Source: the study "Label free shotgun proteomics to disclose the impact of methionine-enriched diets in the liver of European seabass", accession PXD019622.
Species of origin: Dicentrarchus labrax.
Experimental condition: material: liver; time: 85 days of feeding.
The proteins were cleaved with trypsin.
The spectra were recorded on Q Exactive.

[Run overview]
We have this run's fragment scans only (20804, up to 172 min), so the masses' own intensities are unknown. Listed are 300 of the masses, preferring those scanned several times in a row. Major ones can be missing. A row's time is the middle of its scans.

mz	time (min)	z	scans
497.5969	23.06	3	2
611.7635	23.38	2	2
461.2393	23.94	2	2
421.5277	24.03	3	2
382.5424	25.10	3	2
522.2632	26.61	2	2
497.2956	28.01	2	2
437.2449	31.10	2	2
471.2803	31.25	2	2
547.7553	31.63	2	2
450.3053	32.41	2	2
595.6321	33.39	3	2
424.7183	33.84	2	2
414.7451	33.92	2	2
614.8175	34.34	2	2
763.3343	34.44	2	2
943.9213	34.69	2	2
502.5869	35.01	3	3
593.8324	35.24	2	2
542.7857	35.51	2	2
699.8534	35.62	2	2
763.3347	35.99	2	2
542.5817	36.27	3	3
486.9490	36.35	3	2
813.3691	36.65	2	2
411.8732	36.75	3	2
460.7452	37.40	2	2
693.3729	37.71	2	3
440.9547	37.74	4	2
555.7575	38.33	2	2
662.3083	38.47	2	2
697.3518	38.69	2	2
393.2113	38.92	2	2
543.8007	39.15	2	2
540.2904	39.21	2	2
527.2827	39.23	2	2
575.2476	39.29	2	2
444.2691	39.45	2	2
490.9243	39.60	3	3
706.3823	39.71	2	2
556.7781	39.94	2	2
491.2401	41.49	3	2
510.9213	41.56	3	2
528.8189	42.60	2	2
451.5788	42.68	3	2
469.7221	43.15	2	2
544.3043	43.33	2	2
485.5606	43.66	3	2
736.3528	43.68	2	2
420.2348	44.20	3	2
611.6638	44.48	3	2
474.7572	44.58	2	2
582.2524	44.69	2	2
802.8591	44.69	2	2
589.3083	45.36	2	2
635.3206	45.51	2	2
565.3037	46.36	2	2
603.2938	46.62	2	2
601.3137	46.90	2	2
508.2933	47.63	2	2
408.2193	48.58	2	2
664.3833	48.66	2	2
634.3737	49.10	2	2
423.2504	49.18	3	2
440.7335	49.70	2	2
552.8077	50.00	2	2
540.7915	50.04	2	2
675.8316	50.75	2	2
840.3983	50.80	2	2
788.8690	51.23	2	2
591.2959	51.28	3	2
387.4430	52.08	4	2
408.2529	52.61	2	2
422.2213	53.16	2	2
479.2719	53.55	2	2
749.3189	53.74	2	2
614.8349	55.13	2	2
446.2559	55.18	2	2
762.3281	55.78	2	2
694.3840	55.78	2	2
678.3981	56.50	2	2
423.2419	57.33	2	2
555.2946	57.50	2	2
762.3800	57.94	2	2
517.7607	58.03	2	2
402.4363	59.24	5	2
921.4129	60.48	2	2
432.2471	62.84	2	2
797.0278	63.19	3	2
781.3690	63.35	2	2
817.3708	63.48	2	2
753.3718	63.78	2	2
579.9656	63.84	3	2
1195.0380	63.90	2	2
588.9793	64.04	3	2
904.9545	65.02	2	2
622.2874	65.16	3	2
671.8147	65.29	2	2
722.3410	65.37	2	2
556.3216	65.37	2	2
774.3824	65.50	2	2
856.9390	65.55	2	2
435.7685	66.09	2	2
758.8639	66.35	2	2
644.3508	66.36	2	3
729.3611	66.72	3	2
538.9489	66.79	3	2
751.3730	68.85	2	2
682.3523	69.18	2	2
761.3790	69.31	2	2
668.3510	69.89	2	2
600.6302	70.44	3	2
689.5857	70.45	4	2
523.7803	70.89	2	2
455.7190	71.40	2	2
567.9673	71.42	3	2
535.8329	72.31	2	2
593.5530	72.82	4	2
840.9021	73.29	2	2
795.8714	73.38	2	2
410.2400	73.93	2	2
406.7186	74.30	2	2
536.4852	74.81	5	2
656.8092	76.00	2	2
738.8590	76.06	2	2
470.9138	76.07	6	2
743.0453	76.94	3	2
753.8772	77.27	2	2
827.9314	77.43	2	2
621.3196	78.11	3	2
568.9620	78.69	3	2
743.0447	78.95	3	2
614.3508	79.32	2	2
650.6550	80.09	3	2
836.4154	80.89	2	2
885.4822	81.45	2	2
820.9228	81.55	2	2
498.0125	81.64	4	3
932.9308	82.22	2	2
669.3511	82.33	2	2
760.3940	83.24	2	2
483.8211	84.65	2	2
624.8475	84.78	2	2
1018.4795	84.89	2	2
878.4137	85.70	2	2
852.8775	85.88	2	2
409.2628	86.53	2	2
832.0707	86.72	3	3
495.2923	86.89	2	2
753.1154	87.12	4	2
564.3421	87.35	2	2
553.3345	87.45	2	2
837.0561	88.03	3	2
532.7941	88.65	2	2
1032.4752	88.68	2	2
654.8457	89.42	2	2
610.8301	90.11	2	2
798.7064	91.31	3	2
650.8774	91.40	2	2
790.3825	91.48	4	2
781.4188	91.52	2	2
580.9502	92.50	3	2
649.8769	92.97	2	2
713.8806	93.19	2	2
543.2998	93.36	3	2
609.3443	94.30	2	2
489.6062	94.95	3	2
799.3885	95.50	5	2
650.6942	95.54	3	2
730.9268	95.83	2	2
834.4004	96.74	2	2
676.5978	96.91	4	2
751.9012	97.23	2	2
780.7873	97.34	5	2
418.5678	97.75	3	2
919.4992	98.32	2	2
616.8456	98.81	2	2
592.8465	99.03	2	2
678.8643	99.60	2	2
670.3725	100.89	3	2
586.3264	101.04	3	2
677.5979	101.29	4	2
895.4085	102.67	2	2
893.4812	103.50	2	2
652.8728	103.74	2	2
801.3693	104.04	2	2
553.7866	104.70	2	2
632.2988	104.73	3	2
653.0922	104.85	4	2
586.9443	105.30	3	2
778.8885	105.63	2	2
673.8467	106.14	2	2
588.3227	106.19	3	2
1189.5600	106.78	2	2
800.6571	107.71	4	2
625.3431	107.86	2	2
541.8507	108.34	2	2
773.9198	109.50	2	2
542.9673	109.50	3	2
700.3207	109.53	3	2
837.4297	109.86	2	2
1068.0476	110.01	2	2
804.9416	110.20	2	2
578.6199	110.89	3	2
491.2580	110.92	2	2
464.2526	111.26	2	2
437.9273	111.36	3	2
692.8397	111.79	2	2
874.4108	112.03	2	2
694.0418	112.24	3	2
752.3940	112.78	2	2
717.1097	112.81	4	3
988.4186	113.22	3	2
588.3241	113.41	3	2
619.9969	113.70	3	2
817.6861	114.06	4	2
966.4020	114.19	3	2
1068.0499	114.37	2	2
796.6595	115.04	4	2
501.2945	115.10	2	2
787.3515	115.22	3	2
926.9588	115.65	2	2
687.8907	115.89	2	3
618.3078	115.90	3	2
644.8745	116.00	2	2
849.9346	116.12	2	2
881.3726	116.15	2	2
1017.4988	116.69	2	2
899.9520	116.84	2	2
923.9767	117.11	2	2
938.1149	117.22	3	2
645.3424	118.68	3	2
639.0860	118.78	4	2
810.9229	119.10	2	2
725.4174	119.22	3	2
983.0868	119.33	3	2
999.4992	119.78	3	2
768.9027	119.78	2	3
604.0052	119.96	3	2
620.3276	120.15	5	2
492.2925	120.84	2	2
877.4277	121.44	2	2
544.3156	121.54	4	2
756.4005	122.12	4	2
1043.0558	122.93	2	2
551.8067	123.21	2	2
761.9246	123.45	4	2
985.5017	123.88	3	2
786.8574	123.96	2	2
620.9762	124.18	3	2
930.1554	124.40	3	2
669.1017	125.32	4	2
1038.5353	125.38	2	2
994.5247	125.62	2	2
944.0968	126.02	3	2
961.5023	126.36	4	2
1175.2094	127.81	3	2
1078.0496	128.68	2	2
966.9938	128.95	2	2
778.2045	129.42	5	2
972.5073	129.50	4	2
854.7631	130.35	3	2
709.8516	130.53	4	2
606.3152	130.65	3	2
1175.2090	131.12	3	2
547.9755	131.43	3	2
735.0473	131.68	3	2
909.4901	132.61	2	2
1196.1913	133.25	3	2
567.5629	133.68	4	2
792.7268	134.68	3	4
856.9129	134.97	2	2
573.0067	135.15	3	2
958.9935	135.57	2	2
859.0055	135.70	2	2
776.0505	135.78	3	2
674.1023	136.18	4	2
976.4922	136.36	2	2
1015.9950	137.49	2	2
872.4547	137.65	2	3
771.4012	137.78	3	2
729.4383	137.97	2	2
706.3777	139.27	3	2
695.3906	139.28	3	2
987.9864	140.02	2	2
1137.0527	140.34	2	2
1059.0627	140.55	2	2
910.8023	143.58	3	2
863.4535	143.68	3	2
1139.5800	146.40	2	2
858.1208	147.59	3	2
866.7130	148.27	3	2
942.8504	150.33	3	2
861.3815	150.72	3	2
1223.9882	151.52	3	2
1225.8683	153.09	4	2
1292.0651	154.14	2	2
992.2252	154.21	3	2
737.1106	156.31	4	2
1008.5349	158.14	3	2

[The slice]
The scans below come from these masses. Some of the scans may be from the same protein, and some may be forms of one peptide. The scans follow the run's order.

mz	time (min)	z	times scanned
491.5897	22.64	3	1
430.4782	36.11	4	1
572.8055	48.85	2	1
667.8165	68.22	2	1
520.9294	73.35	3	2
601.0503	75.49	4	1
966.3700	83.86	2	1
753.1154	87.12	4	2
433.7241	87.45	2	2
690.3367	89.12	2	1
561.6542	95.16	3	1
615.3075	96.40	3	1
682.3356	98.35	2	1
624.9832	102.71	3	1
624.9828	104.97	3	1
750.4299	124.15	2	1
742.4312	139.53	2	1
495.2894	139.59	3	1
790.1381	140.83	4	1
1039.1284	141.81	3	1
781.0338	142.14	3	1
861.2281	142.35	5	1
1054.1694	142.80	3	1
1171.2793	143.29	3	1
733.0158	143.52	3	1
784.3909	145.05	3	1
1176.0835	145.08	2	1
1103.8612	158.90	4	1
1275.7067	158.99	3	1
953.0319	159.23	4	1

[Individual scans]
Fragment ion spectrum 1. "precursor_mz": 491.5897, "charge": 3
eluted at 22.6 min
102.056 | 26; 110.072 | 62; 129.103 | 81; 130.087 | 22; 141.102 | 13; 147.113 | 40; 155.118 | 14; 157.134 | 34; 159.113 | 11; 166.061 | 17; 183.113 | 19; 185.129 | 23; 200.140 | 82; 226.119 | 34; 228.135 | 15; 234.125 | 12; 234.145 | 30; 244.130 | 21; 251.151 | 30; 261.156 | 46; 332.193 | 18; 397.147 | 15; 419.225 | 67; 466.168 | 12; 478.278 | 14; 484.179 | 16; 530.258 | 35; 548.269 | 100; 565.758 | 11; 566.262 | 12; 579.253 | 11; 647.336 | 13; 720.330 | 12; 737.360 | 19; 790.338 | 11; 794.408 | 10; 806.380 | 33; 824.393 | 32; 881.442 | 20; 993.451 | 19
Labelled peaks: 147.113 y1 +K; 234.145 y2 +S; 794.408 y8; 881.442 y9 +S; 185.129 b2 +IA; 129.103 y1-18; 130.087 y1-17; 157.134 a2; 110.072 imm H
Potential peptides:
1. IAAAQHSMTGSAISK, probability 0.90
Source protein: Phosphatidylinositol-binding clathrin assembly protein (si:ch211-200p22.4, A0A8C4DA06)
Likely interfering peptide: NIIHGSDSVESANK (3+), giving 228.135 b2; 261.156 y2; 332.193 y3; 419.225 y4; 478.278 b4; 548.269 y5; 647.336 y6; 737.360 b7; 824.393 b8; 993.451 y10

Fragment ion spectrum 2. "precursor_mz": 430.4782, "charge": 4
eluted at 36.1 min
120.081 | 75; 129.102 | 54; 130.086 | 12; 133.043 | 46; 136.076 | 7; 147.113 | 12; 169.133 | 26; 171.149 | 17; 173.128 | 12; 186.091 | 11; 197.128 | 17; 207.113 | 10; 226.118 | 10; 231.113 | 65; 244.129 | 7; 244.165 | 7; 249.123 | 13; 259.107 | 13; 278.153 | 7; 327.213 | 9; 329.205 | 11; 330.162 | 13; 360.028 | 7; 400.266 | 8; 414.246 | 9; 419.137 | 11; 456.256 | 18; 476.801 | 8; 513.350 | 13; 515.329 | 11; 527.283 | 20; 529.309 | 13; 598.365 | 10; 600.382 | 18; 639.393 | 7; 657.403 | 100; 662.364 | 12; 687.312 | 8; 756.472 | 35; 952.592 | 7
Labelled peaks: 147.113 y1 +K; 244.165 y2 +P; 400.266 y3 +R; 513.350 y4 +L; 600.382 y5 +S; 657.403 y6 +G; 329.205 y6^2+; 756.472 y7 +V; 952.592 y9 +PV; 476.801 y9^2+; 598.365 y11^2+ +DK; 129.102 y1-18; 130.086 y1-17; 639.393 y6-18; 259.107 b2-18; 419.137 b3-18; 249.123 a2; 169.133 internal-PV-28; 197.128 internal-PV; 244.129 internal-DK; 414.246 internal-GSLR; 120.081 imm F; 133.043 imm C(cam)
Potential peptides:
1. EFC[+57.0215]SDKPVVGSLRPK, probability 0.99
Source protein: Acyl-coenzyme A oxidase (A0A8C4GXS4)

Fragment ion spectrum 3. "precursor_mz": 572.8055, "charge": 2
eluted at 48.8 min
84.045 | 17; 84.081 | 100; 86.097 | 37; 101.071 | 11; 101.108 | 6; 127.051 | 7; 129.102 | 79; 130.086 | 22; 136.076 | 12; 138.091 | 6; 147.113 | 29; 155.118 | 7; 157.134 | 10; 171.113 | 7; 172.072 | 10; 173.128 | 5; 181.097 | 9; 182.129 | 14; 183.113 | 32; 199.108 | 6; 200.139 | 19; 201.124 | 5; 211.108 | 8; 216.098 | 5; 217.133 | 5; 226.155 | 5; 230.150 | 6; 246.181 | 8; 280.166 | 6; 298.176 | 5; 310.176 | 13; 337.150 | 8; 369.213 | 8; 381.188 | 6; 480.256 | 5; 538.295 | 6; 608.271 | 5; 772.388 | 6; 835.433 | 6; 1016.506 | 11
Labelled peaks: 147.113 y1 +K; 310.176 y2 +Y; 772.388 y6; 1016.506 y8 +PF; 226.155 b2 +KP; 835.433 b7; 129.102 y1-18; 130.086 y1-17; 101.108 a1; 84.045 imm E-18; 84.081 imm K-17; 136.076 imm Y
Potential peptides:
1. KPFSEFVYK, probability 0.99
Source protein: Dihydropyrimidinase (A0A8C4F8V0)

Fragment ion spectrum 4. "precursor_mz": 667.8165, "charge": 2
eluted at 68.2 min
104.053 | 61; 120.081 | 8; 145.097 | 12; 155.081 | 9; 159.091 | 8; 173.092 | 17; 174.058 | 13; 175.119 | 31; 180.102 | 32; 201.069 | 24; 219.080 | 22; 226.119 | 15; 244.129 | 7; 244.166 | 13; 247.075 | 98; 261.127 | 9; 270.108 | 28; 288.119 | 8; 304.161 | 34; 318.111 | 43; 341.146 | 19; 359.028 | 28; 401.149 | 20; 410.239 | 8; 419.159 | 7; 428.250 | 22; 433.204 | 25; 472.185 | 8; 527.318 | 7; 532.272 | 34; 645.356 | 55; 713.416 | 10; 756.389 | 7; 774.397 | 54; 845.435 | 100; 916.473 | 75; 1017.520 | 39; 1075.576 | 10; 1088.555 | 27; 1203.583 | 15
Labelled peaks: 175.119 y1 +R; 304.161 y2 +E; 433.204 y3 +E; 532.272 y4 +V; 645.356 y5 +L; 774.397 y6 +E; 845.435 y7 +A; 916.473 y8 +A; 1017.520 y9 +T; 1088.555 y10 +A; 1203.583 y11 +D; 247.075 b2 +MD; 318.111 b3 +A; 419.159 b4 +T; 756.389 y6-18; 401.149 b4-18; 472.185 b5-18; 219.080 a2; 145.097 internal-AT-28; 155.081 internal-AT-18; 173.092 internal-AT; 226.119 internal-ATA-18; 244.129 internal-ATA; 270.108 internal-DAT-18; 288.119 internal-DAT; 104.053 imm M
Potential peptides:
1. MDATAAELVEER, probability 0.99
Source protein: Malate dehydrogenase (LOC127355049, A0A8C4E2L8)

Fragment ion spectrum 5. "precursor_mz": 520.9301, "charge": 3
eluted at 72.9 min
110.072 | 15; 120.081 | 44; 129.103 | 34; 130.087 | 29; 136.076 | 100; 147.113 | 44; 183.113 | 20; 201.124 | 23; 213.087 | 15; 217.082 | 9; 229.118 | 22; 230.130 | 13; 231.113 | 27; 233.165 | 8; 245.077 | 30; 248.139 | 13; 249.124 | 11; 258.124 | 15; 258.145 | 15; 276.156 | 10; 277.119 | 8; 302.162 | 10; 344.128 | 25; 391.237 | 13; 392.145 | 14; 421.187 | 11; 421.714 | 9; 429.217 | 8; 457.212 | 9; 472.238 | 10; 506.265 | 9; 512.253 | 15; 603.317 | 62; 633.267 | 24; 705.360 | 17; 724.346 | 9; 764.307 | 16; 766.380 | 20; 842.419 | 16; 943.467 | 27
Labelled peaks: 147.113 y1 +K; 276.156 y2 +E; 705.360 y6; 842.419 y7 +H; 421.714 y7^2+; 943.467 y8 +T; 472.238 y8^2+; 724.346 y12^2+; 229.118 b2 +LD; 129.103 y1-18; 130.087 y1-17; 258.145 y2-18; 201.124 a2; 392.145 internal-DEF; 110.072 imm H; 120.081 imm F
Potential peptides:
1. LDEFITHNMALEK, probability 0.99
Source protein: Enoyl reductase (ER) domain-containing protein (LOC127357745, A0A8P4K828)

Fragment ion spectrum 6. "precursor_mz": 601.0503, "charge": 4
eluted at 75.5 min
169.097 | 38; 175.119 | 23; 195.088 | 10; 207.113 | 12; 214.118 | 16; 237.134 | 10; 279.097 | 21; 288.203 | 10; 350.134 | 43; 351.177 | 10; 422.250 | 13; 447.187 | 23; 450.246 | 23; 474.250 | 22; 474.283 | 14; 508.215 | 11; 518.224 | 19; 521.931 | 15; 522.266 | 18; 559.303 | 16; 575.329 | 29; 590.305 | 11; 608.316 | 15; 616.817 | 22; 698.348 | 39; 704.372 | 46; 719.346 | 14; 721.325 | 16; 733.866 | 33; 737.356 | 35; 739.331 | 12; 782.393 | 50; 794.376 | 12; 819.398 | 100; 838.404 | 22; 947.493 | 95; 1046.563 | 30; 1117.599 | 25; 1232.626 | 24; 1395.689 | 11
Labelled peaks: 175.119 y1 +R; 288.203 y2 +L; 474.283 y3 +W; 575.329 y4 +T; 704.372 y5 +E; 819.398 y6 +D; 947.493 y7 +K; 474.250 y7^2+; 1046.563 y8 +V; 1117.599 y9 +A; 559.303 y9^2+; 1232.626 y10 +D; 616.817 y10^2+; 1395.689 y11 +Y; 698.348 y11^2+; 733.866 y12^2+ +A; 782.393 y13^2+ +P; 521.931 y13^3+; 214.118 b2 +VN; 450.246 b4 +VH; 608.316 b6 +GT; 737.356 b7 +E; 838.404 b8 +T; 590.305 b6-18; 719.346 b7-18; 422.250 a4; 169.097 internal-PA; 195.088 internal-HG; 237.134 internal-VH; 279.097 internal-YD; 350.134 internal-AYD; 351.177 internal-NVH; 447.187 internal-PAYD; 518.224 internal-PAYDA; 522.266 y13^3+ 13C
Potential peptides:
1. VNVHGTETPAYDAVKDETWLR, probability 0.99
Source protein: Malate dehydrogenase (LOC127355049, A0A8C4E2L8)

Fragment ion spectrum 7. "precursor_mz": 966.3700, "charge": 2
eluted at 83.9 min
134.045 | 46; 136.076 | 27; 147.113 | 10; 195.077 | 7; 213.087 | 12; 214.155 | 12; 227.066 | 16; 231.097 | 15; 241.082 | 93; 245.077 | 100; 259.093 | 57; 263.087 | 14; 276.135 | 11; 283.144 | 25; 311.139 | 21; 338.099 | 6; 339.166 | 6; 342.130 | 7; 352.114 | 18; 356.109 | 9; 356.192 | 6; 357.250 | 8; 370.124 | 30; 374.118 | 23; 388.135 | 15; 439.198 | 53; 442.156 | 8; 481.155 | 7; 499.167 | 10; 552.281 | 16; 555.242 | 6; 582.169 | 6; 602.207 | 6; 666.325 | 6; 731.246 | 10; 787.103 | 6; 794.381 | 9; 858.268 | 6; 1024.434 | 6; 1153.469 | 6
Labelled peaks: 134.045 y1 +D; 263.087 y2 +E; 311.139 b2 +YF; 439.198 b3 +Q; 552.281 b4 +I; 666.325 b5 +N; 794.381 b6 +Q; 1024.434 b8 +DD; 1153.469 b9 +E; 245.077 y2-18; 374.118 y3-18; 283.144 a2; 231.097 internal-EE-28; 241.082 internal-EE-18; 259.093 internal-EE; 276.135 internal-FQ; 356.192 internal-QIN; 370.124 internal-EEE-18; 388.135 internal-EEE; 136.076 imm Y
Potential peptides:
1. YFQINQDDEEEEEED, probability 0.99
Source protein: Large ribosomal subunit protein eL22 (RL22, E6ZGH1)

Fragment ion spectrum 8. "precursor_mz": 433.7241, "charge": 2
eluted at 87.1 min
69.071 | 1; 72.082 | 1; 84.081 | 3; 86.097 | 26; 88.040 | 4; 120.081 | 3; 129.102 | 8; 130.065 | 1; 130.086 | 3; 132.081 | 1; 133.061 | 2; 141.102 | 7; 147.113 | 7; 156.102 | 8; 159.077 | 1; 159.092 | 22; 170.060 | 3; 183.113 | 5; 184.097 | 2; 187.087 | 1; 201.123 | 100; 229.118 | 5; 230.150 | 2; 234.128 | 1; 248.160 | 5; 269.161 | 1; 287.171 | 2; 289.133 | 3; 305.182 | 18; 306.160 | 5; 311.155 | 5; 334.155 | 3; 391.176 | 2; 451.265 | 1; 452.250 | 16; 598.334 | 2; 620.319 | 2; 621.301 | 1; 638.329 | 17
Labelled peaks: 147.113 y1 +K; 248.160 y2 +T; 305.182 y3 +G; 452.250 y4 +F; 638.329 y5 +W; 229.118 b2 +DI; 129.102 y1-18; 130.086 y1-17; 230.150 y2-18; 287.171 y3-18; 620.319 y5-18; 621.301 y5-17; 311.155 y5-17^2+; 88.040 a1; 201.123 a2; 159.077 internal-GT; 306.160 internal-WF-28; 334.155 internal-WF; 391.176 internal-WFG; 84.081 imm K-17; 86.097 imm L/I; 120.081 imm F; 159.092 imm W
Potential peptides:
1. DIWFGTK, probability 0.99
Source protein: Malate dehydrogenase (LOC127355049, A0A8C4E2L8)

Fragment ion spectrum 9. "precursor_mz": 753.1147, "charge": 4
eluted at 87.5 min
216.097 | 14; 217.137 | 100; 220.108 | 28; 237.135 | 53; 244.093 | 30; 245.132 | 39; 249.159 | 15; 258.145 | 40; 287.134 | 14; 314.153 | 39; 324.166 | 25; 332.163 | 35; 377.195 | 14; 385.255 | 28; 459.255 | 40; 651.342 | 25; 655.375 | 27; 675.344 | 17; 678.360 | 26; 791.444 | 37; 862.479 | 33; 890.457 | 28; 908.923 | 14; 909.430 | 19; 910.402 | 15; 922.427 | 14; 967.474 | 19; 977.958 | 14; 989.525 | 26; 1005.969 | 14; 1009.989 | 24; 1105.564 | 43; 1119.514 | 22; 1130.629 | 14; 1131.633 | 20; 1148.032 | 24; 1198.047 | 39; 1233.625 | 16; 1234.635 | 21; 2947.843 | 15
Labelled peaks: 675.344 y6; 908.923 y15^2+; 1005.969 y17^2+ +GH; 1198.047 y21^2+; 922.427 y25^3+; 245.132 b2 +ML; 332.163 b3 +S; 314.153 b3-18; 217.137 a2; 258.145 internal-SLG; 909.430 y15^2+ 13C
Potential peptides:
1. MLSLGITGPEGHELC[+57.0215]RPEEVEAEATQR, probability 0.60
Source protein: Dihydropyrimidinase (A0A8C4F8V0), if the peptide is right

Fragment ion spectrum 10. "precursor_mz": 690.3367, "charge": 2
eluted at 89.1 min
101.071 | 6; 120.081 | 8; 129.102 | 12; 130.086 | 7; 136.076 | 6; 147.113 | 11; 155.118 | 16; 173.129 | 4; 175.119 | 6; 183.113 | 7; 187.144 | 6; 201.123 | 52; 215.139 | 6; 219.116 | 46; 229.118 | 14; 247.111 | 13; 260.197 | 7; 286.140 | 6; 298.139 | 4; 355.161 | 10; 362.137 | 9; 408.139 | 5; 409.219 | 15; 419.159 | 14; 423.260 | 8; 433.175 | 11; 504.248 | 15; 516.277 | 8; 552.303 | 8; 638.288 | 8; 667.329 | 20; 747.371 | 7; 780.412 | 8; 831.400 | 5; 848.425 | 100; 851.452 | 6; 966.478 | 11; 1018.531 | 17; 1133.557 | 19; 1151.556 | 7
Labelled peaks: 175.119 y1 +R; 409.219 y3 +FS; 638.288 y5 +ND; 848.425 y7 +PI; 1018.531 y9 +GL; 1133.557 y10 +D; 247.111 b2 +M[+15.9949]V; 362.137 b3 +D; 419.159 b4 +G; 831.400 y7-17; 183.113 b2-64; 298.139 b3-64; 355.161 b4-64; 219.116 a2; 286.140 internal-DGL; 120.081 imm F
Potential peptides:
1. M[+15.9949]VDGLPINDFSR, probability 0.99
Source protein: Malate dehydrogenase (LOC127355049, A0A8C4E2L8)

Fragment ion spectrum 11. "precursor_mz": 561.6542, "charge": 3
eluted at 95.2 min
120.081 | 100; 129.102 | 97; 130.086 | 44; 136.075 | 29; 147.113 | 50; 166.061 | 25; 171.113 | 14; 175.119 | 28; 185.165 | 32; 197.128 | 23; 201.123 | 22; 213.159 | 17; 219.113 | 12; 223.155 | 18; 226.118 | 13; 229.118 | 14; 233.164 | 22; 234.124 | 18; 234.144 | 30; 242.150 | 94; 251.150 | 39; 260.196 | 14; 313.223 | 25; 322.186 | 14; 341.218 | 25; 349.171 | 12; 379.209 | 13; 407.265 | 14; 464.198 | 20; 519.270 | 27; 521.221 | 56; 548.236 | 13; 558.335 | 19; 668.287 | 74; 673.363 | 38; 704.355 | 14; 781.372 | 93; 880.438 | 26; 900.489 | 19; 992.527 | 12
Labelled peaks: 147.113 y1 +K; 260.196 y2 +I; 407.265 y3 +F; 992.527 y8; 251.150 b2 +IH; 379.209 b3 +Q; 129.102 y1-18; 130.086 y1-17; 223.155 a2; 313.223 internal-ALK; 120.081 imm F
Potential peptides:
1. IHQALKEDILDFIK, probability 0.90
Source protein: Cullin-5 (LOC127362615, A0A8C4DW65)

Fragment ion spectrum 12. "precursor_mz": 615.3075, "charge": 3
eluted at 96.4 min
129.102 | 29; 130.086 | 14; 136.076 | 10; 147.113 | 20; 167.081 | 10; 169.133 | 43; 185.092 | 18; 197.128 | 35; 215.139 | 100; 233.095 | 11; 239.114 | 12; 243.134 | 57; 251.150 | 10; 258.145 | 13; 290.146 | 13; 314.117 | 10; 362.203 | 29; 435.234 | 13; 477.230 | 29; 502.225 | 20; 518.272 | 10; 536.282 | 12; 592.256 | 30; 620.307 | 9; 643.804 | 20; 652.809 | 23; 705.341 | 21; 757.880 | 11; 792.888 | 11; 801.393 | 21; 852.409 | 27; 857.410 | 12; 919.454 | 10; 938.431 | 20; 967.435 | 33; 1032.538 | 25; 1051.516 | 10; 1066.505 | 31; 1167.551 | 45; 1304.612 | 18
Labelled peaks: 147.113 y1 +K; 362.203 y3 +SQ; 477.230 y4 +D; 592.256 y5 +D; 705.341 y6 +L; 852.409 y7 +F; 967.435 y8 +D; 1066.505 y9 +V; 1167.551 y10 +T; 1304.612 y11 +H; 652.809 y11^2+; 757.880 y13^2+ +PL; 801.393 y14^2+ +S; 243.134 b2 +IE; 129.102 y1-18; 130.086 y1-17; 258.145 y2-17; 643.804 y11-18^2+; 215.139 a2; 167.081 internal-SP-18; 185.092 internal-SP; 239.114 internal-HT; 251.150 internal-LH; 435.234 internal-SPLH
Potential peptides:
1. IESPLHTVDFLDDSQK, probability 0.99
Source protein: Acyl-coenzyme A oxidase (A0A8C4GXS4)

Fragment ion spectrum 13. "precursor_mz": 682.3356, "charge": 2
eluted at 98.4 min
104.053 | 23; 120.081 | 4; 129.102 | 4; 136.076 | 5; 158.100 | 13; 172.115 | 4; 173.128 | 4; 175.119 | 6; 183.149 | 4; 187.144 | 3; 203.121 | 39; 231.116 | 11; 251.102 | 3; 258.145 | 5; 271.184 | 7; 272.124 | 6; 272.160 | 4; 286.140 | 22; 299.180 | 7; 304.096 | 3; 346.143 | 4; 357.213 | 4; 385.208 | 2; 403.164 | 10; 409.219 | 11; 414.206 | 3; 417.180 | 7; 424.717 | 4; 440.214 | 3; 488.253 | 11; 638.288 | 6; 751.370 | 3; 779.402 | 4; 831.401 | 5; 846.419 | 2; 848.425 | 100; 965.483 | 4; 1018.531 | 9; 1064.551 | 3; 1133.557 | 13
Relative to scan 10, the neutral mass is about 16.00 Da lighter. Recurring here: scan 10's y1, y3, y5, y7, y9 and y10. Moved by the same mass: scan 10's b2 to 231.116, b3 to 346.143, b4 to 403.164.
Labelled peaks: 175.119 y1 +R; 409.219 y3 +FS; 638.288 y5 +ND; 751.370 y6 +I; 848.425 y7 +P; 424.717 y7^2+; 1018.531 y9 +GL; 1133.557 y10 +D; 231.116 b2 +MV; 346.143 b3 +D; 403.164 b4 +G; 831.401 y7-17; 203.121 a2; 272.124 internal-VDG; 286.140 internal-DGL; 385.208 internal-VDGL; 440.214 internal-PIND; 104.053 imm M; 120.081 imm F
Potential peptides:
1. MVDGLPINDFSR, probability 0.99
Source protein: Malate dehydrogenase (LOC127355049, A0A8C4E2L8)

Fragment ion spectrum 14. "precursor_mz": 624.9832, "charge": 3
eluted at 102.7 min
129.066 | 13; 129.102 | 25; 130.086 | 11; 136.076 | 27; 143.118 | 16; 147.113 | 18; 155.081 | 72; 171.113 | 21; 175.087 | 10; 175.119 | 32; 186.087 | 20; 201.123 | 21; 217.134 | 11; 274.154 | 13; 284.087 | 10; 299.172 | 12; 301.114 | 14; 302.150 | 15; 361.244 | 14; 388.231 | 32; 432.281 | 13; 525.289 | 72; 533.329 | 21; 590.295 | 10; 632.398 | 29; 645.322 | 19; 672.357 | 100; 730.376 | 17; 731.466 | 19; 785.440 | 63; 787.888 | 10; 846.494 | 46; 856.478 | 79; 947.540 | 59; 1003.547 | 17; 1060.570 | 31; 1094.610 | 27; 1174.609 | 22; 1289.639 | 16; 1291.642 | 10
Labelled peaks: 175.119 y1 +R; 388.231 y3 +NV; 525.289 y4 +H; 672.357 y5 +F; 785.440 y6 +L; 856.478 y7 +A; 1003.547 y8 +F; 1060.570 y9 +G; 1174.609 y10 +N; 1289.639 y11 +D; 645.322 y11^2+; 730.376 y13^2+ +GL; 787.888 y14^2+ +N[+0.9840]; 171.113 b2 +LG; 299.172 b3 +Q; 143.118 a2; 186.087 internal-GQ; 301.114 internal-GQN[+0.9840]
Potential peptides:
1. LGQN[+0.9840]GLDNGFALFHNVR, probability 0.99
Source protein: Acyl-coenzyme A oxidase (A0A8C4GXS4)

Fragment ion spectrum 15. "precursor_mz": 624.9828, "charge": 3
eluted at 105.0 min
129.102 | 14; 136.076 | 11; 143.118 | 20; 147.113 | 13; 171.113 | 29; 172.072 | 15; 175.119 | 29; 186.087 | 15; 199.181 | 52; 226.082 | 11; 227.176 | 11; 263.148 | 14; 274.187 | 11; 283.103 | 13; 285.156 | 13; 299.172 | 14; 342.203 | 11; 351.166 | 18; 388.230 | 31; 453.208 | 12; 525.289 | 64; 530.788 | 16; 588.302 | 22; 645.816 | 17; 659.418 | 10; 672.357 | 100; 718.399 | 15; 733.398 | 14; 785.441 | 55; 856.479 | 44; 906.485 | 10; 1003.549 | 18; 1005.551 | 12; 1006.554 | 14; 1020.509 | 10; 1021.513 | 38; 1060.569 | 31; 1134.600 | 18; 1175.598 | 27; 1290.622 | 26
Same precursor as scan 14, but 2 min later. A modification may sit on another residue here, which would move the fragments between the two sites. Recurring here: that scan's y1, y3, y4, y5, y6, y7, y8 and y9.
Labelled peaks: 175.119 y1 +R; 274.187 y2 +V; 388.230 y3 +N; 525.289 y4 +H; 263.148 y4^2+; 672.357 y5 +F; 785.441 y6 +L; 856.479 y7 +A; 1003.549 y8 +F; 1060.569 y9 +G; 530.788 y9^2+; 1175.598 y10 +N[+0.9840]; 588.302 y10^2+; 1290.622 y11 +D; 645.816 y11^2+; 171.113 b2 +LG; 299.172 b3 +Q; 453.208 b5-17; 143.118 a2; 172.072 internal-NG; 186.087 internal-GQ; 285.156 internal-NGL
Potential peptides:
1. LGQNGLDN[+0.9840]GFALFHNVR, probability 0.99
Source protein: Acyl-coenzyme A oxidase (A0A8C4GXS4)

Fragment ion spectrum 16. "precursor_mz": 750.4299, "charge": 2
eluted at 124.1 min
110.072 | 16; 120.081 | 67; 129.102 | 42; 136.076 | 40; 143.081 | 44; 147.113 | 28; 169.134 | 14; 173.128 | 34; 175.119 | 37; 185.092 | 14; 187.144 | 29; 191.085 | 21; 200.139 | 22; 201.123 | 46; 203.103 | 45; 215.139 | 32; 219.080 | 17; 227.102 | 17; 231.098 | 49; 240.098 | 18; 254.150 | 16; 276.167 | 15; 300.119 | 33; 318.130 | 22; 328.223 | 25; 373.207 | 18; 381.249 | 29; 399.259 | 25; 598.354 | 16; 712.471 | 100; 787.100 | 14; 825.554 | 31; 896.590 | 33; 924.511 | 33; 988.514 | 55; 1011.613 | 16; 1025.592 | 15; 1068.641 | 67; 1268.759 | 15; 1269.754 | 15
Labelled peaks: 175.119 y1 +R; 276.167 y2 +T; 712.471 y6; 825.554 y7 +L; 896.590 y8 +A; 1011.613 y9 +D; 1068.641 y10 +G; 1268.759 y12 +SL; 231.098 b2 +TE; 318.130 b3 +S; 300.119 b3-18; 203.103 a2; 328.223 internal-IIT; 1269.754 y12 13C
Potential peptides:
1. TESLGDALPLIITR with an M+1 precursor, probability 0.90

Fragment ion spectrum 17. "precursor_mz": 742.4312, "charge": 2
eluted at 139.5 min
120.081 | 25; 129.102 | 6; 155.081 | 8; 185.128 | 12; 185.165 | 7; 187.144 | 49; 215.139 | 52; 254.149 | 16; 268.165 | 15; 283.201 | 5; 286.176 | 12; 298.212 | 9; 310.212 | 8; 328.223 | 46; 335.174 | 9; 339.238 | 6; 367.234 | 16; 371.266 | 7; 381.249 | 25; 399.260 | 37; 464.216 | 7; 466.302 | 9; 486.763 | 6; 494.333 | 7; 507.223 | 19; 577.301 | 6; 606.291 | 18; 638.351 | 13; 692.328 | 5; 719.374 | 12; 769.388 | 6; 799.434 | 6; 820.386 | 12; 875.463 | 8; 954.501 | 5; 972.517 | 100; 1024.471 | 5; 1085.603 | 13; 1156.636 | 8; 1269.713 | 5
Labelled peaks: 335.174 y3 +MGK; 507.223 y5 +GD; 606.291 y6 +V; 719.374 y7 +L; 875.463 y9 +GV; 972.517 y10 +P; 486.763 y10^2+; 1085.603 y11 +L; 1156.636 y12 +A; 1269.713 y13 +L; 215.139 b2 +TL; 328.223 b3 +L; 399.260 b4 +A; 129.102 y1-18; 954.501 y10-18; 310.212 b3-18; 381.249 b4-18; 494.333 b5-18; 187.144 a2; 371.266 a4; 155.081 internal-PG; 185.128 internal-LA; 254.149 internal-PGV; 268.165 internal-LPG; 298.212 internal-LLA; 367.234 internal-LPGV; 466.302 internal-PGVLV
Potential peptides:
1. TLLALPGVLVGDMGK, probability 0.99
Source protein: Acyl-coenzyme A oxidase (A0A8C4GXS4)

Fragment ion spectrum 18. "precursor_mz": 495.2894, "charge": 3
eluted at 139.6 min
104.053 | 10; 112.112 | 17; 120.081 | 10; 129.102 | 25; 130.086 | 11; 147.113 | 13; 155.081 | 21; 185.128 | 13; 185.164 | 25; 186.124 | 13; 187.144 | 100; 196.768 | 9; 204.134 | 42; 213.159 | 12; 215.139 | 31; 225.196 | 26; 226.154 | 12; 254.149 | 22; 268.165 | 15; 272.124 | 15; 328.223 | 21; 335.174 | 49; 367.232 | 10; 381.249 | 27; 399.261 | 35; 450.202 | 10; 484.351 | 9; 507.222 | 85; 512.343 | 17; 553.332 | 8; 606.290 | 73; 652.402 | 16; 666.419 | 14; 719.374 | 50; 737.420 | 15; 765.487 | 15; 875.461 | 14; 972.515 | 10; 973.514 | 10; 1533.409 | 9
Same neutral mass as scan 17, at another charge and at about the same time. The peaks in common include scan 17's b3, b4, y3, y5, y6, y7, y9 and y10.
Labelled peaks: 147.113 y1 +K; 204.134 y2 +G; 335.174 y3 +M; 450.202 y4 +D; 507.222 y5 +G; 606.290 y6 +V; 719.374 y7 +L; 875.461 y9 +GV; 972.515 y10 +P; 215.139 b2 +TL; 328.223 b3 +L; 399.261 b4 +A; 512.343 b5 +L; 666.419 b7 +PG; 765.487 b8 +V; 129.102 y1-18; 130.086 y1-17; 186.124 y2-18; 381.249 b4-18; 187.144 a2; 484.351 a5; 155.081 internal-PG; 185.128 internal-LA; 185.164 internal-VL-28; 213.159 internal-VL; 254.149 internal-PGV; 268.165 internal-LPG; 272.124 internal-VGD; 367.232 internal-LPGV; 104.053 imm M; 973.514 y10 13C
Potential peptides:
1. TLLALPGVLVGDMGK, probability 0.99
Source protein: Acyl-coenzyme A oxidase (A0A8C4GXS4)

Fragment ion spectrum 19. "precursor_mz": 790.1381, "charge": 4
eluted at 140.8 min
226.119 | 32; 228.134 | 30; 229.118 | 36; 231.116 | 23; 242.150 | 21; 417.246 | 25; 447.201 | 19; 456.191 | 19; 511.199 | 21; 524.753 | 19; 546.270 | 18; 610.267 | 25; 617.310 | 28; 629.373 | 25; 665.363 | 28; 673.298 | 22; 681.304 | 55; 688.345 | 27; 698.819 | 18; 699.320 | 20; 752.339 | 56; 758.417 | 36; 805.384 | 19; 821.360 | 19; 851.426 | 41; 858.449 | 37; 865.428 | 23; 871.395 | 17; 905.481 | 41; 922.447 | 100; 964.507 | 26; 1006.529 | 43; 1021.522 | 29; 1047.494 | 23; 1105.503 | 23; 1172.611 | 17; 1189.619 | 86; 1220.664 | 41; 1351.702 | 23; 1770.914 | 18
Labelled peaks: 226.119 y3^2+ +FER; 665.363 y5 +TL; 851.426 y7 +AD; 964.507 y8 +L; 1189.619 y10 +PQ; 758.417 y13^2+ +VNI; 698.819 b11^2+; 821.360 b13^2+ +MN; 699.320 b11^2+ 13C
Potential peptides:
1. HLDYLIHC[+57.0215]TNEMNVNIPQLADTLFER with an M+1 precursor, probability 0.90
Source protein: Phosphatidylinositol-binding clathrin assembly protein (si:ch211-200p22.4, A0A8C4DA06)

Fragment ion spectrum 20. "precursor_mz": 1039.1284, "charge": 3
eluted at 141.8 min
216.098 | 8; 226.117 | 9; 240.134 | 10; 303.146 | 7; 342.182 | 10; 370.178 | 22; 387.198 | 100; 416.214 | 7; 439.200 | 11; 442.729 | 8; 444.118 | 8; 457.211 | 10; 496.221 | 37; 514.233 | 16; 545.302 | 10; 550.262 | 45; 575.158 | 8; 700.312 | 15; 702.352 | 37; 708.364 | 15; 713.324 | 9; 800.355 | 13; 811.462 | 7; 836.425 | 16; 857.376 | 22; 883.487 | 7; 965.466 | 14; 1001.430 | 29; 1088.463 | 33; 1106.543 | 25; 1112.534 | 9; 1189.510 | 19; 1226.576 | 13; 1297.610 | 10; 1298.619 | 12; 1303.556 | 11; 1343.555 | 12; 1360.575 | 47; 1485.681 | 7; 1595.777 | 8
Labelled peaks: 545.302 y4; 708.364 y5 +Y; 836.425 y6 +Q; 965.466 y7 +E; 1112.534 y8 +F; 1226.576 y9 +N; 1297.610 y10 +A; 1298.619 y10 13C
Potential peptides:
1. FTLDC[+57.0215]THPVEDGIM[+15.9949]DAANFEQYLQER, probability 0.90
Source protein: Large ribosomal subunit protein eL22 (RL22, E6ZGH1)

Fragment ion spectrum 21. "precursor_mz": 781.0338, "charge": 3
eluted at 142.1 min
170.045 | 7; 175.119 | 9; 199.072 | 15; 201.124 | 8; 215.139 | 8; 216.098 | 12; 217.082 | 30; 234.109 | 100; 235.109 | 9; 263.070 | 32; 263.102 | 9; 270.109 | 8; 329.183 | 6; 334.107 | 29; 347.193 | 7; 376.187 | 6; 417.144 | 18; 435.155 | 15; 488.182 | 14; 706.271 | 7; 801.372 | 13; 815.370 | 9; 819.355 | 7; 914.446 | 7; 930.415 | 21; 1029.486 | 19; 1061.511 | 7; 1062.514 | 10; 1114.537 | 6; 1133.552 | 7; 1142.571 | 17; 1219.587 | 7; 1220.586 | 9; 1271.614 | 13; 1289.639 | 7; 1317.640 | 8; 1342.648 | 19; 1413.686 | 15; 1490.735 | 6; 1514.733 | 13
Labelled peaks: 234.109 y2 +SQ; 347.193 y3 +L; 263.070 b2 +M[+15.9949]D; 334.107 b3 +A; 435.155 b4 +T; 706.271 b7 +AAE; 819.355 b8 +L; 216.098 y2-18; 217.082 y2-17; 329.183 y3-18; 199.072 b2-64; 270.109 b3-64; 417.144 b4-18; 488.182 b5-18; 201.124 internal-LS; 235.109 internal-DF-28; 263.102 internal-DF; 376.187 internal-LDF
Potential peptides:
1. M[+15.9949]DATAAELVEERDTALDFLSQ, probability 0.90
Source protein: Malate dehydrogenase (LOC127355049, A0A8C4E2L8)

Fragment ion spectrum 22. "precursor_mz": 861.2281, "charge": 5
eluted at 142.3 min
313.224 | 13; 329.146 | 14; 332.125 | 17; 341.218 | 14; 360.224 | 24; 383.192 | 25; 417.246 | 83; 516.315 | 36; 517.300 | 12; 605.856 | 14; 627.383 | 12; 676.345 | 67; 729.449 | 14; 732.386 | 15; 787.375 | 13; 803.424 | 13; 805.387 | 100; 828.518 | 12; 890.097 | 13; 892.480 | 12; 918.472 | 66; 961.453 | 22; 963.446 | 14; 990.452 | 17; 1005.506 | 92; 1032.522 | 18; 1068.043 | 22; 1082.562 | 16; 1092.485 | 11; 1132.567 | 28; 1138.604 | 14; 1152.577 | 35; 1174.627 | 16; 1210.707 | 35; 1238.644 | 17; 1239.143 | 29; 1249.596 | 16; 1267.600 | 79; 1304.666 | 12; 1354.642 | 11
Labelled peaks: 360.224 y3 +NVK; 417.246 y4 +G; 516.315 y5 +V; 676.345 y6 +C[+57.0215]; 805.387 y7 +E; 918.472 y8 +L; 1005.506 y9 +S; 1152.577 y10 +F; 1267.600 y11 +D; 341.218 b4; 803.424 b8; 1032.522 b19^2+; 1138.604 b21^2+ +VL; 1238.644 b23^2+ +AE; 787.375 y7-18; 1249.596 y11-18; 313.224 a4; 329.146 internal-GGVD; 1239.143 b23^2+ 13C
Potential peptides:
1. VLGATDFVNPKDHDKPISEVLAEMTNGGVDFSLEC[+57.0215]VGNVK, probability 0.90
Source protein: Enoyl reductase (ER) domain-containing protein (LOC127357745, A0A8P4K828)

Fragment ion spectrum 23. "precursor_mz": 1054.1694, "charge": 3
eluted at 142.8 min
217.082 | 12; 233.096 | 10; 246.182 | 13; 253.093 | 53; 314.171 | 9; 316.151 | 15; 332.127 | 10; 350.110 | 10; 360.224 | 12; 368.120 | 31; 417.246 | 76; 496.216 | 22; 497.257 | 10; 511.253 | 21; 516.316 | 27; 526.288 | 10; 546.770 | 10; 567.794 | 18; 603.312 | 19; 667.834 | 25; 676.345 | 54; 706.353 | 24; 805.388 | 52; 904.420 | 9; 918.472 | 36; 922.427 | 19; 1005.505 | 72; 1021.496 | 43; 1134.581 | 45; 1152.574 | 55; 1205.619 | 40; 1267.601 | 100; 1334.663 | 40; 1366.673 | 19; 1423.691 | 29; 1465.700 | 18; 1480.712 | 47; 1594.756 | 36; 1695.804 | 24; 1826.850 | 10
Against scan 22, the neutral mass is about 1141.62 Da lighter. The peaks in common include that scan's y4, y5, y6, y7, y8, y9, y10 and y11. Shifted by that mass, divided by the ion's charge: scan 22's b21^2+ to 567.794 (b10^2+ here), b23^2+ to 667.834 (b12^2+ here).
Labelled peaks: 246.182 y2 +VK; 360.224 y3 +N; 417.246 y4 +G; 516.316 y5 +V; 676.345 y6 +C[+57.0215]; 805.388 y7 +E; 918.472 y8 +L; 1005.505 y9 +S; 1152.574 y10 +F; 1267.601 y11 +D; 1366.673 y12 +V; 1423.691 y13 +G; 1480.712 y14 +G; 1594.756 y15 +N; 1695.804 y16 +T; 1826.850 y17 +M; 253.093 b2 +DH; 368.120 b3 +D; 496.216 b4 +K; 706.353 b6 +PI; 922.427 b8 +SE; 1021.496 b9 +V; 511.253 b9^2+; 1134.581 b10 +L; 567.794 b10^2+; 1205.619 b11 +A; 603.312 b11^2+; 1334.663 b12 +E; 667.834 b12^2+; 1465.700 b13 +M; 350.110 b3-18; 904.420 b8-18; 217.082 internal-SE; 233.096 internal-MT; 314.171 internal-LAE; 316.151 internal-SEV; 332.127 internal-AEM; 526.288 internal-PISEV
Potential peptides:
1. DHDKPISEVLAEMTNGGVDFSLEC[+57.0215]VGNVK, probability 0.99
Source protein: Enoyl reductase (ER) domain-containing protein (LOC127357745, A0A8P4K828)

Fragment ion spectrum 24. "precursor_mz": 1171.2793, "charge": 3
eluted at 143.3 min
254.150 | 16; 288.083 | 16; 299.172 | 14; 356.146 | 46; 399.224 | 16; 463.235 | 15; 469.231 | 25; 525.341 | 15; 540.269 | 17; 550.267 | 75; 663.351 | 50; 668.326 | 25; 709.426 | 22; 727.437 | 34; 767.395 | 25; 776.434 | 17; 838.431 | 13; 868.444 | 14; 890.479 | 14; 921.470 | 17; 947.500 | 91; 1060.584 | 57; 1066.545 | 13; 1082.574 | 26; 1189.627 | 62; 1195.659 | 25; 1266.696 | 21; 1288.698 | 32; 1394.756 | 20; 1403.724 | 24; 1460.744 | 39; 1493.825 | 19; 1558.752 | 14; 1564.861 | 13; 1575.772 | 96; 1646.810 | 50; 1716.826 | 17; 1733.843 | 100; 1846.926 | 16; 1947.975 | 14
Labelled peaks: nothing assigned
Potential peptides: unknown

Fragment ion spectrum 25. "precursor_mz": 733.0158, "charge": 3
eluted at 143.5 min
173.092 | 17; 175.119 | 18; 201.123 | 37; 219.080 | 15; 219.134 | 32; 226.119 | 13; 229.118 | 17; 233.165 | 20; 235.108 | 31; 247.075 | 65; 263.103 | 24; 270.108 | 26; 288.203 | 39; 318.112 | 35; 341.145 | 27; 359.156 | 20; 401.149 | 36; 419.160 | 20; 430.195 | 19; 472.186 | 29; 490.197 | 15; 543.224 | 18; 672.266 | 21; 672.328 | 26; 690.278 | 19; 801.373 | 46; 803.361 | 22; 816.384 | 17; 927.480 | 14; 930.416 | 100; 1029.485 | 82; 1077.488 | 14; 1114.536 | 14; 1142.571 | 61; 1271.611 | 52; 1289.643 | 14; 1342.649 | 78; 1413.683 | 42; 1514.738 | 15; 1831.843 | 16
Relative to scan 4, this peptide measures about 862.41 Da heavier. Recurring here: scan 4's b2, b3 and b4.
Labelled peaks: 219.134 y2 +LS; 247.075 b2 +MD; 318.112 b3 +A; 419.160 b4 +T; 490.197 b5 +A; 690.278 b7 +AE; 803.361 b8 +L; 1831.843 b17; 201.123 y2-18; 401.149 b4-18; 472.186 b5-18; 543.224 b6-18; 672.266 b7-18; 219.080 a2; 359.156 internal-DATA
Potential peptides:
1. MDATAAELVEERDTALDFLS, probability 0.90
Source protein: Malate dehydrogenase (LOC127355049, A0A8C4E2L8)

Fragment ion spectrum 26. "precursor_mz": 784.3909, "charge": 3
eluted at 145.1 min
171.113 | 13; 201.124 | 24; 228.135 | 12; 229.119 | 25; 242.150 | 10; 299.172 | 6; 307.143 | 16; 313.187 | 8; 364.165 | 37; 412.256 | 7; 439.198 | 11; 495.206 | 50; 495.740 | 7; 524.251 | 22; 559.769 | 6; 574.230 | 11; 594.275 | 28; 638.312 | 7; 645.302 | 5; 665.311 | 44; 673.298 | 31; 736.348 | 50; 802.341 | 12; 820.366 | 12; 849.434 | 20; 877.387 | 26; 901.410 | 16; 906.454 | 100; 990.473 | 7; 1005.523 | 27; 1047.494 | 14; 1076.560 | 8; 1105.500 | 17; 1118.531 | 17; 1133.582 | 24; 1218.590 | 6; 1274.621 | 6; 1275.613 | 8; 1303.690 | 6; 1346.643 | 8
Labelled peaks: 307.143 y2 +C[+57.0215]K; 364.165 y3 +G; 495.206 y4 +M; 594.275 y5 +V; 665.311 y6 +A; 736.348 y7 +A; 849.434 y8 +L; 906.454 y9 +G; 1005.523 y10 +V; 1076.560 y11 +A; 1133.582 y12 +G; 1303.690 y14 +GL; 229.119 b2 +VE; 802.341 b8; 901.410 b9 +V; 1105.500 b11 +FG; 1218.590 b12 +L; 1275.613 b13 +G; 1346.643 b14 +A; 201.124 a2; 171.113 internal-AV; 228.135 internal-GLG; 242.150 internal-LGA; 299.172 internal-GLGA; 313.187 internal-GLAA; 574.230 internal-PGSTC[+57.0215]A
Potential peptides:
1. VEPGSTC[+57.0215]AVFGLGAVGLAAVMGC[+57.0215]K, probability 0.99
Source protein: Enoyl reductase (ER) domain-containing protein (LOC127357745, A0A8P4K828)

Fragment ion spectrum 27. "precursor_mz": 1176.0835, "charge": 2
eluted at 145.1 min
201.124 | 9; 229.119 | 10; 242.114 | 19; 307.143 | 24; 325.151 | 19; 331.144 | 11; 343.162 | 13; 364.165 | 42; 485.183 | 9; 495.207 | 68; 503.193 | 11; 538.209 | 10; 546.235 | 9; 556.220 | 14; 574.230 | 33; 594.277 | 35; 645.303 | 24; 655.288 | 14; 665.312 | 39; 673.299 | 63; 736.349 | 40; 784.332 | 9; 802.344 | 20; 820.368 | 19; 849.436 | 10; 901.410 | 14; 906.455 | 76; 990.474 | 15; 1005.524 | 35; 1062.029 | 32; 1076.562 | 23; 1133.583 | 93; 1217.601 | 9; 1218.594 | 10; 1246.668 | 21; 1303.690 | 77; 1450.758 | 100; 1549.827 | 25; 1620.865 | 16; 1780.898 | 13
Same neutral mass as scan 26, at another charge and at about the same time. Shared peaks include scan 26's y6, y7, y8, y9, y10, y11, y12 and y14.
Labelled peaks: 307.143 y2 +C[+57.0215]K; 364.165 y3 +G; 495.207 y4 +M; 594.277 y5 +V; 665.312 y6 +A; 736.349 y7 +A; 849.436 y8 +L; 906.455 y9 +G; 1005.524 y10 +V; 1076.562 y11 +A; 1133.583 y12 +G; 1246.668 y13 +L; 1303.690 y14 +G; 1450.758 y15 +F; 1549.827 y16 +V; 1620.865 y17 +A; 1780.898 y18 +C[+57.0215]; 1062.029 y22^2+; 229.119 b2 +VE; 802.344 b8; 901.410 b9 +V; 1218.594 b12 +FGL; 784.332 b8-18; 201.124 a2; 242.114 internal-PGS; 331.144 internal-C[+57.0215]AV; 343.162 internal-PGST; 503.193 internal-PGSTC[+57.0215]; 574.230 internal-PGSTC[+57.0215]A
Potential peptides:
1. VEPGSTC[+57.0215]AVFGLGAVGLAAVMGC[+57.0215]K, probability 0.99
Source protein: Enoyl reductase (ER) domain-containing protein (LOC127357745, A0A8P4K828)

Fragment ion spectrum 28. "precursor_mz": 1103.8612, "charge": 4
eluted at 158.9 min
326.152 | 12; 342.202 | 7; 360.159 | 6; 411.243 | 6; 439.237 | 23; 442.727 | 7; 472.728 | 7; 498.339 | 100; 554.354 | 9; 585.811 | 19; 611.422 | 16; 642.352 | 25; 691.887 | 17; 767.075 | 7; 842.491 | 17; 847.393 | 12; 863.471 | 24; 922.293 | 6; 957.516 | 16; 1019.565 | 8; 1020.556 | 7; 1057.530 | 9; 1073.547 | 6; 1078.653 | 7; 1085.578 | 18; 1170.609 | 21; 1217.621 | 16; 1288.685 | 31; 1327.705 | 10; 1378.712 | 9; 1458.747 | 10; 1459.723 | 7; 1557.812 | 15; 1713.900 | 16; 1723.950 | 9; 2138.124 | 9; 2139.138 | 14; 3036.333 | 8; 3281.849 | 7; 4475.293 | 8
Labelled peaks: 498.339 y4; 611.422 y5 +L; 842.491 y7 +C[+57.0215]A; 957.516 y8 +D; 1085.578 y9 +Q; 1327.705 y11 +EL; 1458.747 y12 +M; 1557.812 y13 +V; 1713.900 y15 +GV; 2138.124 y19; 1288.685 y23^2+; 847.393 b8; 472.728 b9^2+ +P; 1057.530 b10 +I; 1170.609 b11 +I; 585.811 b11^2+; 642.352 b12^2+ +L; 691.887 b13^2+ +V; 1723.950 b16 +LLD; 326.152 internal-PPM; 342.202 internal-LLD; 360.159 internal-VME; 439.237 internal-IPPM; 2139.138 y19 13C
Potential peptides:
1. GDVFGKDQPIILVLLDIPPMLPVLDGVVMELQDC[+57.0215]ALPLLR, probability 0.90
Source protein: Malate dehydrogenase (LOC127355049, A0A8C4E2L8)

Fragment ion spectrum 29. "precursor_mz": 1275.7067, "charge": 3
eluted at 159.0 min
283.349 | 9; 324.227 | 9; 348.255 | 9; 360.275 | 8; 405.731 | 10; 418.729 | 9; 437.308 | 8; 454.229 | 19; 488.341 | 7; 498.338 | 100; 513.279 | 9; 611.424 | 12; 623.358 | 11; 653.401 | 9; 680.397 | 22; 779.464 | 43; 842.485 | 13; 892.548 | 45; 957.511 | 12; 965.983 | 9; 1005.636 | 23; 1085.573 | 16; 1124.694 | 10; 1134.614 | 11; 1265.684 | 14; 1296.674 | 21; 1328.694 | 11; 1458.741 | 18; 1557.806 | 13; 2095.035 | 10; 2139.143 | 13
Relative to scan 28, the neutral mass is about 587.32 Da lighter. Recurring here: that scan's y4, y5, y7, y8, y9, y12 and y13.
Labelled peaks: 498.338 y4; 611.424 y5 +L; 842.485 y7 +C[+57.0215]A; 957.511 y8 +D; 1085.573 y9 +Q; 1458.741 y12 +MEL; 1557.806 y13 +V; 1296.674 y23^2+; 454.229 b4; 680.397 b6 +IL; 779.464 b7 +V; 892.548 b8 +L; 1005.636 b9 +L; 324.227 internal-PII; 437.308 internal-PIIL
Potential peptides:
1. DQPIILVLLDIPPM[+15.9949]LPVLDGVVMELQDC[+57.0215]ALPLLR, probability 0.90
Source protein: Malate dehydrogenase (LOC127355049, A0A8C4E2L8)

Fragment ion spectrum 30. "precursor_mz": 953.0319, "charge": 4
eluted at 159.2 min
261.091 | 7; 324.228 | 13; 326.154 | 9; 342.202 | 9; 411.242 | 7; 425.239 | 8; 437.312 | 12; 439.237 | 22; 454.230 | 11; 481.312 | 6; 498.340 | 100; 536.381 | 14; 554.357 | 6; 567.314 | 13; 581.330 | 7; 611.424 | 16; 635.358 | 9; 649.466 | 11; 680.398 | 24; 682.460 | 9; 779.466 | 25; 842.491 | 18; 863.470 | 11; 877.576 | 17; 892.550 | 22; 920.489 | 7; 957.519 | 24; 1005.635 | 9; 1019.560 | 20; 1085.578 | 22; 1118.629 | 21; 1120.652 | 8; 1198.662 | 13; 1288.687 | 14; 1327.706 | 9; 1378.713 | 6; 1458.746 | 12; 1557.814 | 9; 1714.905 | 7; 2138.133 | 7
Relative to scan 29, this peptide measures about 16.00 Da lighter. Shared peaks include scan 29's b9, y4, y5, y7, y8, y9, y12 and y13. Shifted by that mass, divided by the ion's charge: that scan's y23^2+ to 1288.687.
Labelled peaks: 498.340 y4; 611.424 y5 +L; 682.460 y6 +A; 842.491 y7 +C[+57.0215]; 957.519 y8 +D; 1085.578 y9 +Q; 1198.662 y10 +L; 1327.706 y11 +E; 1458.746 y12 +M; 1557.814 y13 +V; 2138.133 y19; 1288.687 y23^2+; 454.230 b4; 567.314 b5 +I; 680.398 b6 +L; 779.466 b7 +V; 892.550 b8 +L; 1005.635 b9 +L; 1120.652 b10 +D; 481.312 y4-17; 261.091 internal-ME; 324.228 internal-PII; 326.154 internal-PPM; 342.202 internal-LLD; 425.239 internal-PVLD; 437.312 internal-PIIL; 439.237 internal-IPPM; 536.381 internal-PIILV; 581.330 internal-PVLDGV; 635.358 internal-PPMLPV; 649.466 internal-PIILVL
Potential peptides:
1. DQPIILVLLDIPPMLPVLDGVVMELQDC[+57.0215]ALPLLR, probability 0.99
Source protein: Malate dehydrogenase (LOC127355049, A0A8C4E2L8)

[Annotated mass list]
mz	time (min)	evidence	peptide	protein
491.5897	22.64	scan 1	IAAAQHSMTGSAISK	si:ch211-200p22.4
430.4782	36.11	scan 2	EFC[+57.0215]SDKPVVGSLRPK	Acyl-coenzyme A oxidase (A0A8C4GXS4)
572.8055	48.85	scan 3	KPFSEFVYK	Dihydropyrimidinase (A0A8C4F8V0)
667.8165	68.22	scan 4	MDATAAELVEER	Malate dehydrogenase (A0A8C4E2L8)
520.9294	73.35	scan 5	LDEFITHNMALEK	Enoyl reductase (ER) domain-containing protein (A0A8P4K828)
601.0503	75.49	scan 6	VNVHGTETPAYDAVKDETWLR	Malate dehydrogenase (A0A8C4E2L8)
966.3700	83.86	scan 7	YFQINQDDEEEEEED	RL22
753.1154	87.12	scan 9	MLSLGITGPEGHELC[+57.0215]RPEEVEAEATQR (uncertain)	Dihydropyrimidinase (A0A8C4F8V0), if the peptide is right
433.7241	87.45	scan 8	DIWFGTK	Malate dehydrogenase (A0A8C4E2L8)
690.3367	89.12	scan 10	M[+15.9949]VDGLPINDFSR	Malate dehydrogenase (A0A8C4E2L8)
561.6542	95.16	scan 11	IHQALKEDILDFIK	Cullin-5 (A0A8C4DW65)
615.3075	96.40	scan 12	IESPLHTVDFLDDSQK	Acyl-coenzyme A oxidase (A0A8C4GXS4)
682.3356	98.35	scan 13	MVDGLPINDFSR	Malate dehydrogenase (A0A8C4E2L8)
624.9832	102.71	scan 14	LGQN[+0.9840]GLDNGFALFHNVR	Acyl-coenzyme A oxidase (A0A8C4GXS4)
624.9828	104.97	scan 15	LGQNGLDN[+0.9840]GFALFHNVR	Acyl-coenzyme A oxidase (A0A8C4GXS4)
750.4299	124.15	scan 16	TESLGDALPLIITR with an M+1 precursor	-
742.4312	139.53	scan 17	TLLALPGVLVGDMGK	Acyl-coenzyme A oxidase (A0A8C4GXS4)
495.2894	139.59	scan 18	TLLALPGVLVGDMGK	Acyl-coenzyme A oxidase (A0A8C4GXS4)
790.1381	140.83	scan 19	HLDYLIHC[+57.0215]TNEMNVNIPQLADTLFER with an M+1 precursor	si:ch211-200p22.4
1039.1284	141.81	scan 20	FTLDC[+57.0215]THPVEDGIM[+15.9949]DAANFEQYLQER	RL22
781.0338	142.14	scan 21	M[+15.9949]DATAAELVEERDTALDFLSQ	Malate dehydrogenase (A0A8C4E2L8)
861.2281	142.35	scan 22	VLGATDFVNPKDHDKPISEVLAEMTNGGVDFSLEC[+57.0215]VGNVK	Enoyl reductase (ER) domain-containing protein (A0A8P4K828)
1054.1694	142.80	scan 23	DHDKPISEVLAEMTNGGVDFSLEC[+57.0215]VGNVK	Enoyl reductase (ER) domain-containing protein (A0A8P4K828)
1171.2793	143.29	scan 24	no label	-
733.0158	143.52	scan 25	MDATAAELVEERDTALDFLS	Malate dehydrogenase (A0A8C4E2L8)
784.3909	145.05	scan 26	VEPGSTC[+57.0215]AVFGLGAVGLAAVMGC[+57.0215]K	Enoyl reductase (ER) domain-containing protein (A0A8P4K828)
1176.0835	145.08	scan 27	VEPGSTC[+57.0215]AVFGLGAVGLAAVMGC[+57.0215]K	Enoyl reductase (ER) domain-containing protein (A0A8P4K828)
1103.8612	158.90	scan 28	GDVFGKDQPIILVLLDIPPMLPVLDGVVMELQDC[+57.0215]ALPLLR	Malate dehydrogenase (A0A8C4E2L8)
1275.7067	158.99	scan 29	DQPIILVLLDIPPM[+15.9949]LPVLDGVVMELQDC[+57.0215]ALPLLR	Malate dehydrogenase (A0A8C4E2L8)
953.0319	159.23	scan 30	DQPIILVLLDIPPMLPVLDGVVMELQDC[+57.0215]ALPLLR	Malate dehydrogenase (A0A8C4E2L8)

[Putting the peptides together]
- Scans 1 and 19: 2 peptides of Phosphatidylinositol-binding clathrin assembly protein (si:ch211-200p22.4, A0A8C4DA06). These scans cover residues 10-24 and 41-66 of its 626 residues.
- Scans 2, 12, 14, 15, 17 and 18: 4 peptides of Acyl-coenzyme A oxidase (A0A8C4GXS4). These scans cover residues 295-309, 311-327, 539-554 and 716-730 of its 731 residues.
- Scans 4, 6, 8, 10, 13, 21, 25, 28, 29 and 30: 8 peptides of Malate dehydrogenase (LOC127355049, A0A8C4E2L8). These scans cover residues 45-84, 218-238, 274-280, 317-328 and 331-351 of its 351 residues.
- Scans 5, 22, 23, 26 and 27: 4 peptides of Enoyl reductase (ER) domain-containing protein (LOC127357745, A0A8P4K828). These scans cover residues 191-214, 236-275 and 343-355 of its 378 residues.
- Scans 7 and 20: 2 peptides of Large ribosomal subunit protein eL22 (RL22, E6ZGH1). These scans cover residues 23-48 and 116-130 of its 130 residues.